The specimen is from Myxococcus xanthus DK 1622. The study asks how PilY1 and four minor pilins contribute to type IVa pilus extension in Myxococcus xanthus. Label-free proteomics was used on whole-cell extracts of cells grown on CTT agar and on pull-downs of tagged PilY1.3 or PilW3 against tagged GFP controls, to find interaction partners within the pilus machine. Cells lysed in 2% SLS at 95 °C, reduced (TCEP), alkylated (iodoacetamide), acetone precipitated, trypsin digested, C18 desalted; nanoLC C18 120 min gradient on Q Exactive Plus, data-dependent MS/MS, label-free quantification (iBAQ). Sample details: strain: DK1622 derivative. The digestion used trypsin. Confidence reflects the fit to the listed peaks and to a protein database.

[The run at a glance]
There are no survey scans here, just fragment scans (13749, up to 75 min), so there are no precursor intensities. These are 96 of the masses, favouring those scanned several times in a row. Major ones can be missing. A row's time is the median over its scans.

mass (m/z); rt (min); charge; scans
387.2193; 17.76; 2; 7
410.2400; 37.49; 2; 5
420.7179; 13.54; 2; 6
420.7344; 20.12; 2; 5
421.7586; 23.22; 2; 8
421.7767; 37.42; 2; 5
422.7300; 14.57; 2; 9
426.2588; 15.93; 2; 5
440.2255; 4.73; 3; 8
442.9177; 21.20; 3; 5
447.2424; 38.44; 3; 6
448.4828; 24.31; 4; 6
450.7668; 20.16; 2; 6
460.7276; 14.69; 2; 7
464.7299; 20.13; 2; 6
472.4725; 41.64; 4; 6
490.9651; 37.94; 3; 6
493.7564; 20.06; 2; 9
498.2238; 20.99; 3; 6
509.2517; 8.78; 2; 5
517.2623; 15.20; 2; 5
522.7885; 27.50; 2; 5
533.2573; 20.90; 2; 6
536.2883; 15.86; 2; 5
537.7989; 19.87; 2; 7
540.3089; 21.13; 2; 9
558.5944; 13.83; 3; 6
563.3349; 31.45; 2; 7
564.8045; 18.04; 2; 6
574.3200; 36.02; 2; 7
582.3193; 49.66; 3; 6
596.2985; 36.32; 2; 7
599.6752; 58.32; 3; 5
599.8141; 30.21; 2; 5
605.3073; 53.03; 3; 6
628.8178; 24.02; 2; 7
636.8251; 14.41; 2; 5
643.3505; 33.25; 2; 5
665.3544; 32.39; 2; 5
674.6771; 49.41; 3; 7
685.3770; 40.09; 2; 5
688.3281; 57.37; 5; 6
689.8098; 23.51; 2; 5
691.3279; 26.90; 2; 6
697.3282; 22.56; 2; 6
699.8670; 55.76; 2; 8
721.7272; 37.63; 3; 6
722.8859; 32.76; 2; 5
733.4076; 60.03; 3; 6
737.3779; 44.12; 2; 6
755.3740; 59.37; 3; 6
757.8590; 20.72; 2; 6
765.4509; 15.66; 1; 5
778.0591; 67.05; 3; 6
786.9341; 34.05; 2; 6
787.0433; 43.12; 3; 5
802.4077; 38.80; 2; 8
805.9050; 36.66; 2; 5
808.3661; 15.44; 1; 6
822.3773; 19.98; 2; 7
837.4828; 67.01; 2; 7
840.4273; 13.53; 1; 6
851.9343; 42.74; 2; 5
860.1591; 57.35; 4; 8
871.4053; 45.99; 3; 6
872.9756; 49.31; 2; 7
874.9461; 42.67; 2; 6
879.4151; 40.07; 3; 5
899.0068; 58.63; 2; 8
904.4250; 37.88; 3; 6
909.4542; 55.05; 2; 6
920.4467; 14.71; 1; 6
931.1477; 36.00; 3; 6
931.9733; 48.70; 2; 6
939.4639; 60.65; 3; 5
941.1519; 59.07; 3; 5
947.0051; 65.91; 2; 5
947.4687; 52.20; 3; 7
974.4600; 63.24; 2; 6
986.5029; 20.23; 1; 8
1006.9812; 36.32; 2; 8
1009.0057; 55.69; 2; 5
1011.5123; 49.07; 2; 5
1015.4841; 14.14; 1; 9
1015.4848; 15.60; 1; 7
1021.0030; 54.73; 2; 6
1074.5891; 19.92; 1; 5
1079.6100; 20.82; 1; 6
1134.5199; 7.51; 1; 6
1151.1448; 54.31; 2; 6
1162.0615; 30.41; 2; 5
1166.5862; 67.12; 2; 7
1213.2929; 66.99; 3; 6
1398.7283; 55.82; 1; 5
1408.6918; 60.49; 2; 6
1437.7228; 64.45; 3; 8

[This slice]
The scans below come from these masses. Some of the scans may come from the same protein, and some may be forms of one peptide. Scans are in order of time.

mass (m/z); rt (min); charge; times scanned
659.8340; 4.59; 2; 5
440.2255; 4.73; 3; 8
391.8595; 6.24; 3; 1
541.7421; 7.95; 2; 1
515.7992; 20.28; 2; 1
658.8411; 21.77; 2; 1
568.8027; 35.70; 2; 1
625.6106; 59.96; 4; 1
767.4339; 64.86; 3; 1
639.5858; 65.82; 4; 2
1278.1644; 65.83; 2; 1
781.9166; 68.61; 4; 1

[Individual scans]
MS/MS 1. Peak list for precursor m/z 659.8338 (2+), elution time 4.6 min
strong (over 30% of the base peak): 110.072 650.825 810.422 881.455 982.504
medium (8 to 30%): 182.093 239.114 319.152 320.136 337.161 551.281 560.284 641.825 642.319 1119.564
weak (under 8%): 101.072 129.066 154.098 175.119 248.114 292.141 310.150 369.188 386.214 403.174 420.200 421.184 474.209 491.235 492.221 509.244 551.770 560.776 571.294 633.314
Peak assignments: 101.072 (a1) | 110.072 (H immonium) | 129.066 (int(AG)) | 175.119 (y1) | 182.093 (b2-H2O) | 239.114 (int(HT)) | 292.141 (int(AHT-H2O)) | 310.150 (int(AHT)) | 319.152 (b3-H2O) | 320.136 (b3-NH3) | 337.161 (b3) | 369.188 (y3-NH3) | 386.214 (y3) | 420.200 (b4-H2O) | 421.184 (b4-NH3) | 491.235 (b5-H2O) | 492.221 (b5-NH3) | 509.244 (b5) | 551.281 (y11-H2O++) | 551.770 (y11-NH3++) | 560.284 (y11++) | 571.294 (y5) | 650.825 (precursor-H2O++) | 810.422 (y8) | 881.455 (y9) | 982.504 (y10) | 1119.564 (y11)
ID: QAHTAPAAGQPNR
Match probability: 0.99

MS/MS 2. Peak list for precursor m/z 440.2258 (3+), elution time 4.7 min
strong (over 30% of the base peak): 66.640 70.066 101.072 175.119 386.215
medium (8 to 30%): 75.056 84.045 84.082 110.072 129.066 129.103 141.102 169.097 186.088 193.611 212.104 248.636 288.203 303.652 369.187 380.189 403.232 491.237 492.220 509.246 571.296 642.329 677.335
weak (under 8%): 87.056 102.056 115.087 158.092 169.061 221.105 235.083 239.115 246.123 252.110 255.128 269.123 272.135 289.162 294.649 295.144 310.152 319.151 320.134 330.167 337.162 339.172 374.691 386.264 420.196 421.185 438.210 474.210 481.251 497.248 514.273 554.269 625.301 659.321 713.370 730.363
The same neutral mass as scan 1, at another charge and at about the same time. The peaks in common include scan 1's b3, b5, y1, y3 and y5.
Peak assignments: 70.066 (P immonium) | 84.045 (Q-NH3 immonium) | 87.056 (N immonium) | 101.072 (a1) | 110.072 (H immonium) | 129.066 (int(AG)) | 141.102 (int(AP-CO)) | 158.092 (y1-NH3) | 169.097 (int(AP)) | 175.119 (y1) | 186.088 (int(GQ)) | 193.611 (y3++) | 212.104 (int(PN)) | 221.105 (int(HT-H2O)) | 239.115 (int(HT)) | 246.123 (b5-H2O++) | 255.128 (b5++) | 272.135 (y2-NH3) | 289.162 (y2) | 294.649 (b6-H2O++) | 295.144 (b6-NH3++) | 303.652 (b6++) | 310.152 (int(AHT)) | 319.151 (b3-H2O) | 320.134 (b3-NH3) | 330.167 (b7-H2O++) | 337.162 (b3) | 339.172 (b7++) | 369.187 (y3-NH3) | 374.691 (b8++) | 386.215 (y3) | 420.196 (b4-H2O) | 421.185 (b4-NH3) | 438.210 (b4) | 481.251 (a5) | 491.237 (b5-H2O) | 492.220 (b5-NH3) | 497.248 (y4-NH3) | 509.246 (b5) | 514.273 (y4) | 554.269 (y5-NH3) | 571.296 (y5) | 625.301 (y6-NH3) | 642.329 (y6) | 659.321 (b7-H2O) | 677.335 (b7) | 713.370 (y7) | 730.363 (b8-H2O)
ID: QAHTAPAAGQPNR
Match probability: 0.99

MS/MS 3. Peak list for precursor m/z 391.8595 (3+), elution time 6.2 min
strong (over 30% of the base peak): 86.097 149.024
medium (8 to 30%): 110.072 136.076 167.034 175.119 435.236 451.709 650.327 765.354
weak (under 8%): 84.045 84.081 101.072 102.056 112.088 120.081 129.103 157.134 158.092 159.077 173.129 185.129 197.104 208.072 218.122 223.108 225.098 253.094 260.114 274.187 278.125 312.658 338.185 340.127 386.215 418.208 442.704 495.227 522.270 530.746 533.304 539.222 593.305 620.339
Peak assignments: 86.097 (L/I immonium) | 110.072 (H immonium) | 112.088 (R-NH3 immonium) | 136.076 (Y immonium) | 157.134 (a2) | 158.092 (y1-NH3) | 159.077 (int(AS)) | 175.119 (y1) | 185.129 (b2) | 197.104 (int(SH-CO)) | 218.122 (y3++) | 225.098 (int(SH)) | 253.094 (int(HD)) | 338.185 (y2) | 340.127 (int(SHD)) | 418.208 (y3-NH3) | 435.236 (y3) | 442.704 (y8-H2O++) | 451.709 (y8++) | 495.227 (y9++) | 522.270 (y4) | 530.746 (y10++) | 593.305 (y5) | 650.327 (y6) | 765.354 (y7)
ID: LASHDGASPYR
Match probability: 0.99

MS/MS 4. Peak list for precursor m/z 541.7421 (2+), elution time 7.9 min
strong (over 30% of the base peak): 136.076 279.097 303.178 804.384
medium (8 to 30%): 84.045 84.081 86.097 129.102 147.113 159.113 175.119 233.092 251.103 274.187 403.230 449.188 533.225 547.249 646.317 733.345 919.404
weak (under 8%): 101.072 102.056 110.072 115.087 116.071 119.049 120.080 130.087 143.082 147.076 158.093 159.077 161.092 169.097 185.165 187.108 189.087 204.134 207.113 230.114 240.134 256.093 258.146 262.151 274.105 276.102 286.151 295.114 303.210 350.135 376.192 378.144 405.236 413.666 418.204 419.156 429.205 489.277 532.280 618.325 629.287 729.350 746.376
Peak assignments: 84.045 (E-H2O immonium) | 101.072 (Q immonium) | 102.056 (E immonium) | 136.076 (Y immonium) | 158.093 (y1-NH3) | 159.077 (int(AS)) | 159.113 (int(SV-CO)) | 169.097 (int(SV-H2O)) | 175.119 (y1) | 187.108 (int(SV)) | 240.134 (int(ASV-H2O)) | 251.103 (a2) | 256.093 (int(DAS-H2O)) | 258.146 (int(ASV)) | 274.105 (int(DAS)) | 279.097 (b2) | 286.151 (y2-NH3) | 303.178 (y2) | 350.135 (b3) | 418.204 (y3) | 419.156 (b4-H2O) | 533.225 (precursor-NH3++) | 547.249 (y4) | 629.287 (y5-NH3) | 646.317 (y5) | 733.345 (y6) | 804.384 (y7) | 919.404 (y8)
ID: YDASVEDQR
Match probability: 0.99

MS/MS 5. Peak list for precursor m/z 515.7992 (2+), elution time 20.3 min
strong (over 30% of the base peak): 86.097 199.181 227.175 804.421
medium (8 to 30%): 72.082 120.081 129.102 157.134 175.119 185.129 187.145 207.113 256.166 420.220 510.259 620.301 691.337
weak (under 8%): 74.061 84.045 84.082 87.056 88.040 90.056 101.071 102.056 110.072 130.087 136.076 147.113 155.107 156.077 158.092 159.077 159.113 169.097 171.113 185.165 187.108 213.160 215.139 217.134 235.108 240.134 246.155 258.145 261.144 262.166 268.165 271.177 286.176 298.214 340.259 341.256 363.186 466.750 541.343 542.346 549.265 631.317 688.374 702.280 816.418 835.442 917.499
Peak assignments: 84.045 (E-H2O immonium) | 86.097 (L/I immonium) | 102.056 (E immonium) | 157.134 (int(LA-CO)) | 158.092 (y1-NH3) | 159.077 (int(SA)) | 175.119 (y1) | 185.129 (int(LA)) | 199.181 (a2) | 227.175 (b2) | 246.155 (y2) | 256.166 (int(LAA)) | 298.214 (int(ILA)) | 340.259 (b3) | 420.220 (y4) | 549.265 (y5) | 620.301 (y6) | 691.337 (y7) | 804.421 (y8) | 917.499 (y9)
ID: IILAAESSAR
Match probability: 0.99

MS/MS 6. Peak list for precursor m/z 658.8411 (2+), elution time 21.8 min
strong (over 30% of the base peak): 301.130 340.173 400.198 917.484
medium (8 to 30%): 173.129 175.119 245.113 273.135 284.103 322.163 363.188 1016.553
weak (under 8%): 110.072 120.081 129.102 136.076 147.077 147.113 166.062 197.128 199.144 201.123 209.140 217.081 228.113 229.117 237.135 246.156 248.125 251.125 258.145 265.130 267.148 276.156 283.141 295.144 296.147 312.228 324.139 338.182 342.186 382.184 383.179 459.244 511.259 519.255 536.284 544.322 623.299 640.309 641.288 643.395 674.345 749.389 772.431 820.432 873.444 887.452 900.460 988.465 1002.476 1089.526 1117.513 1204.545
Peak assignments: 110.072 (H immonium) | 136.076 (Y immonium) | 175.119 (y1) | 197.128 (int(VP)) | 209.140 (int(HV-CO)) | 237.135 (int(HV)) | 273.135 (a2) | 283.141 (int(PAN)) | 301.130 (b2) | 382.184 (b3-H2O) | 400.198 (b3) | 459.244 (y8++) | 519.255 (y4-NH3) | 536.284 (y4) | 749.389 (y6) | 820.432 (y7) | 900.460 (y8-NH3) | 917.484 (y8) | 1016.553 (y9)
ID: YHVPANVPYTR
Match probability: 0.99

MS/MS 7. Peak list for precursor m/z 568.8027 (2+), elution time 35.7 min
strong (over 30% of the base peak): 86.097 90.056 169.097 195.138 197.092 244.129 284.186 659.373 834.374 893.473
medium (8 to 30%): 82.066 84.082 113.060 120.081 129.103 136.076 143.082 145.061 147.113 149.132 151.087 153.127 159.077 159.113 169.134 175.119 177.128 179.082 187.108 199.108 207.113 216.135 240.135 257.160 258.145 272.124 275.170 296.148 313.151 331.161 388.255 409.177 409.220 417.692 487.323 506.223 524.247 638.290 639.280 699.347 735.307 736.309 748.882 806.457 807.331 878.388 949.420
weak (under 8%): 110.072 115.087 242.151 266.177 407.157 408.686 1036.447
Peak assignments: 84.082 (K-NH3 immonium) | 86.097 (L/I immonium) | 120.081 (F immonium) | 129.103 (y1-H2O) | 145.061 (b2) | 147.113 (y1) | 216.135 (a3) | 244.129 (b3) | 257.160 (y2-H2O) | 258.145 (y2-NH3) | 272.124 (int(GDV)) | 275.170 (y2) | 313.151 (b4-H2O) | 331.161 (b4) | 388.255 (y3) | 407.157 (int(SFGD)) | 487.323 (y4) | 659.373 (y6) | 893.473 (y8)
ID: SGVSFGDVLQK
Match probability: 0.50
Other possibilities: SGVSFGDVIQK [0.50]

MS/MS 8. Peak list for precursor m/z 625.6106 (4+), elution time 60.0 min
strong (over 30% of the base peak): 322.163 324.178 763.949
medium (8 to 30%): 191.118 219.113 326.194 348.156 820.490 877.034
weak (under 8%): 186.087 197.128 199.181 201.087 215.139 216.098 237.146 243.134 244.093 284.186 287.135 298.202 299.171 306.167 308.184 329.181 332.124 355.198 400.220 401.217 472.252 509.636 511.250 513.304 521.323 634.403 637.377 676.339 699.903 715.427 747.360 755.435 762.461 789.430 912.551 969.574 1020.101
Peak assignments: 186.087 (int(NA)) | 191.118 (a2) | 197.128 (int(LT-H2O)) | 201.087 (int(AE)) | 215.139 (int(LT)) | 216.098 (int(TN)) | 219.113 (b2) | 243.134 (int(EL)) | 287.135 (int(TNA)) | 299.171 (int(NAL)) | 329.181 (int(LTN)) | 348.156 (b3) | 400.220 (int(LTNA)) | 509.636 (y14+++) | 521.323 (y4) | 634.403 (y5) | 676.339 (b6) | 715.427 (y13++) | 747.360 (b7) | 755.435 (y14-NH3++) | 762.461 (y6) | 763.949 (y14++) | 820.490 (y15++) | 877.034 (y16++) | 912.551 (y17++) | 969.574 (y18++) | 1020.101 (y19++)
ID: FAELTNALIPGGRGLVQQLFRAK
Match probability: 0.99

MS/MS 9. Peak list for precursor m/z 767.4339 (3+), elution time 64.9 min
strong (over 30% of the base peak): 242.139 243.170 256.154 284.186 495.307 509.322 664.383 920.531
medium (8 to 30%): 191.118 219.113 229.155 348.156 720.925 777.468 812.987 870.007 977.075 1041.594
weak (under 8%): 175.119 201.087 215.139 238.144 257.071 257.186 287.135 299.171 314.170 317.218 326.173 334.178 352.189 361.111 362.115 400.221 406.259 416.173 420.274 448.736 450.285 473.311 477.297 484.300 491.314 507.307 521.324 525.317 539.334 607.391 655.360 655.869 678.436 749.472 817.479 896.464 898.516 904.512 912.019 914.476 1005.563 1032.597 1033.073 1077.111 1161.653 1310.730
Compared with scan 8, this peptide measures about 199.13 Da lighter. Recurring here: that scan's b2 and b3. Moved by the same mass, divided by the ion's charge: scan 8's y14++ to 664.383 (y12++ here), y15++ to 720.925 (y13++ here), y16++ to 777.468 (y14++ here), y17++ to 812.987 (y15++ here), y18++ to 870.007 (y16++ here).
Peak assignments: 175.119 (y1) | 191.118 (a2) | 219.113 (b2) | 287.135 (int(TNA)) | 299.171 (int(NAL)) | 314.170 (int(AEL)) | 348.156 (b3) | 400.221 (int(LTNA)) | 655.869 (y12-NH3++) | 664.383 (y12++) | 720.925 (y13++) | 777.468 (y14++) | 812.987 (y15++) | 870.007 (y16++) | 912.019 (y17-NH3++) | 920.531 (y17++) | 977.075 (y18++) | 1032.597 (y19-H2O++) | 1033.073 (y19-NH3++) | 1041.594 (y19++) | 1077.111 (y20++) | 1310.730 (y12-NH3)
ID: FAELTNALIPGGRGLVQQLFR
Match probability: 0.99
Likely co-fragmented peptide: HGIYALTGTIIGVTSSSAVGVAVK, charge 3, m/z 767.77; its peaks: 317.218 (y3) | 473.311 (y5) | 655.360 (b6) | 817.479 (y9) | 904.512 (y10) | 914.476 (b9) | 1005.563 (y11) | 1161.653 (y13)

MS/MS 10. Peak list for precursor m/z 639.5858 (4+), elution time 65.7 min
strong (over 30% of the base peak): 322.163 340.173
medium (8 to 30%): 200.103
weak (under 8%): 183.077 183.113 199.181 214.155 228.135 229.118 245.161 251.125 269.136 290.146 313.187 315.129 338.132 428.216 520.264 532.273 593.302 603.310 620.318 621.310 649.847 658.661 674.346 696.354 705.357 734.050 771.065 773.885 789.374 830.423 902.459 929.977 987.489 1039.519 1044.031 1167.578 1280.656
Peak assignments: 228.135 (b3) | 290.146 (y2) | 313.187 (int(AQI)) | 315.129 (int(DAQ)) | 428.216 (int(LDAQ)) | 520.264 (y9++) | 532.273 (y4) | 603.310 (y5) | 620.318 (y16+++) | 658.661 (y17+++) | 674.346 (y6) | 696.354 (y18+++) | 705.357 (y12++) | 734.050 (y19+++) | 773.885 (y13++) | 789.374 (y7) | 830.423 (y14++) | 902.459 (y8) | 929.977 (y16++) | 987.489 (y17++) | 1039.519 (y9) | 1044.031 (y18++) | 1167.578 (y10) | 1280.656 (y11)
ID: GVAQILDAQIHELQHIDAAIEDR
Match probability: 0.99

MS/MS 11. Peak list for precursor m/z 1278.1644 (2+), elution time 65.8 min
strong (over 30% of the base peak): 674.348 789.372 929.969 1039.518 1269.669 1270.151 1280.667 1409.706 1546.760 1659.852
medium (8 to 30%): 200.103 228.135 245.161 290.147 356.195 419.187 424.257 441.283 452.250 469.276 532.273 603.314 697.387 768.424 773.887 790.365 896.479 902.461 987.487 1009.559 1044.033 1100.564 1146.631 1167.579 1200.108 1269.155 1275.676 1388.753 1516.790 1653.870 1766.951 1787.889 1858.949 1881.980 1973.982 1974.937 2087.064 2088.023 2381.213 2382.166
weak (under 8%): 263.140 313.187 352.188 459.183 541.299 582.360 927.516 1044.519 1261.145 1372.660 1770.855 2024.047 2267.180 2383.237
The same neutral mass as scan 10, at another charge and at about the same time. Recurring here: scan 10's y8, y9, y10, y11, y13++, y16++, y17++ and y18++.
Peak assignments: 200.103 (int(AQ)) | 228.135 (b3) | 290.147 (y2) | 313.187 (int(AQI)) | 356.195 (b4) | 419.187 (y3) | 441.283 (a5) | 452.250 (b5-NH3) | 469.276 (b5) | 532.273 (y4) | 582.360 (b6) | 603.314 (y5) | 674.348 (y6) | 697.387 (b7) | 768.424 (b8) | 773.887 (y13++) | 789.372 (y7) | 896.479 (b9) | 902.461 (y8) | 929.969 (y16++) | 987.487 (y17++) | 1009.559 (b10) | 1039.518 (y9) | 1044.033 (y18++) | 1100.564 (y19++) | 1146.631 (b11) | 1167.579 (y10) | 1200.108 (y21++) | 1269.155 (precursor-H2O++) | 1269.669 (precursor-NH3++) | 1275.676 (b12) | 1280.667 (y11) | 1388.753 (b13) | 1409.706 (y12) | 1516.790 (b14) | 1546.760 (y13) | 1653.870 (b15) | 1659.852 (y14) | 1766.951 (b16) | 1770.855 (y15-NH3) | 1787.889 (y15) | 1858.949 (y16) | 1881.980 (b17) | 1973.982 (y17) | 2024.047 (b19) | 2087.064 (y18) | 2381.213 (b22) | 2382.166 (y21-NH3)
ID: GVAQILDAQIHELQHIDAAIEDR
Match probability: 0.99

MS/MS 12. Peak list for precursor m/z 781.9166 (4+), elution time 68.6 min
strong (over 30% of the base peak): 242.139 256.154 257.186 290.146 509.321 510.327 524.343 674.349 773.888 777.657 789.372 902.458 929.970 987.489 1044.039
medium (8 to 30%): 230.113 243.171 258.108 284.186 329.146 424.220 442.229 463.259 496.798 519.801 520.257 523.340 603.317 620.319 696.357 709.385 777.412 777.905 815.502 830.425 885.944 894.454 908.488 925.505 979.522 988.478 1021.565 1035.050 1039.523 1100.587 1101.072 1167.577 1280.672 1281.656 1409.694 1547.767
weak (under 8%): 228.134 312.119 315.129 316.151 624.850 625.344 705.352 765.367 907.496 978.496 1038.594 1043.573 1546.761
Compared with scan 11, this peptide measures about 569.32 Da heavier. Shared peaks include scan 11's y11, y12, y13, y13++, y16++, y17++, y18++ and y19++. Shifted by that mass: scan 11's b4 to 925.505 (b9 here), b5 to 1038.594 (b10 here).
Peak assignments: 228.134 (int(GVA)) | 230.113 (a2) | 258.108 (b2) | 290.146 (y2) | 312.119 (b3-NH3) | 315.129 (int(DAQ)) | 329.146 (b3) | 424.220 (b4-H2O) | 442.229 (b4) | 463.259 (b9++) | 519.801 (b10++) | 520.257 (y9++) | 603.317 (y5) | 620.319 (y16+++) | 624.850 (b12-H2O++) | 625.344 (b12-NH3++) | 674.349 (y6) | 696.357 (y18+++) | 705.352 (y12++) | 709.385 (b7-NH3) | 765.367 (y13-NH3++) | 773.888 (y13++) | 777.412 (precursor-H2O++++) | 777.657 (precursor-NH3++++) | 777.905 (precursor-NH3++++ iso1) | 789.372 (y7) | 830.425 (y14++) | 885.944 (y15-NH3++) | 894.454 (y15++) | 902.458 (y8) | 907.496 (b9-H2O) | 908.488 (b9-NH3) | 925.505 (b9) | 929.970 (y16++) | 978.496 (y17-H2O++) | 987.489 (y17++) | 1021.565 (b10-NH3) | 1035.050 (b19-NH3++) | 1038.594 (b10) | 1039.523 (y9) | 1043.573 (b19++) | 1044.039 (y18++) | 1100.587 (y19++) | 1167.577 (y10) | 1280.672 (y11) | 1409.694 (y12) | 1546.761 (y13)
ID: QEALKGVAQILDAQIHELQHIDAAIEDR
Match probability: 0.99

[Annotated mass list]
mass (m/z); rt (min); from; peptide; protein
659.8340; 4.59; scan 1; QAHTAPAAGQPNR; Uncharacterized protein (Q1D4F5)
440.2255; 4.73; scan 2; QAHTAPAAGQPNR; Uncharacterized protein (Q1D4F5)
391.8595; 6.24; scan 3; LASHDGASPYR; Peptide ABC transporter substrate-binding protein (Q1D1Y7)
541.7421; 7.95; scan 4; YDASVEDQR; Peptide ABC transporter substrate-binding protein (Q1D1Y7)
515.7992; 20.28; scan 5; IILAAESSAR; pyk
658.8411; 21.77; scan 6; YHVPANVPYTR; Peptidyl-dipeptidase A (Q1D6F2)
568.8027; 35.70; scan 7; SGVSFGDVLQK (I or L uncertain); Uncharacterized protein (Q1D4F5)
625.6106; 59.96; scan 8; FAELTNALIPGGRGLVQQLFRAK; Uncharacterized protein (Q1D4F5)
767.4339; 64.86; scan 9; FAELTNALIPGGRGLVQQLFR; Uncharacterized protein (Q1D4F5)
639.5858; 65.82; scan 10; GVAQILDAQIHELQHIDAAIEDR; Uncharacterized protein (Q1D4F5)
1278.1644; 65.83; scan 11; GVAQILDAQIHELQHIDAAIEDR; Uncharacterized protein (Q1D4F5)
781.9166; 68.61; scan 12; QEALKGVAQILDAQIHELQHIDAAIEDR; Uncharacterized protein (Q1D4F5)

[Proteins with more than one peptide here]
- Scans 1, 2, 7, 8, 9, 10, 11 and 12: 6 peptides of Uncharacterized protein (MXAN_4293, Q1D4F5). These scans cover residues 24-74 and 77-100 of its 157 residues.
- Scans 3 and 4: 2 peptides of Peptide ABC transporter substrate-binding protein (MXAN_5183, Q1D1Y7). These scans cover residues 107-117 and 303-311 of its 456 residues.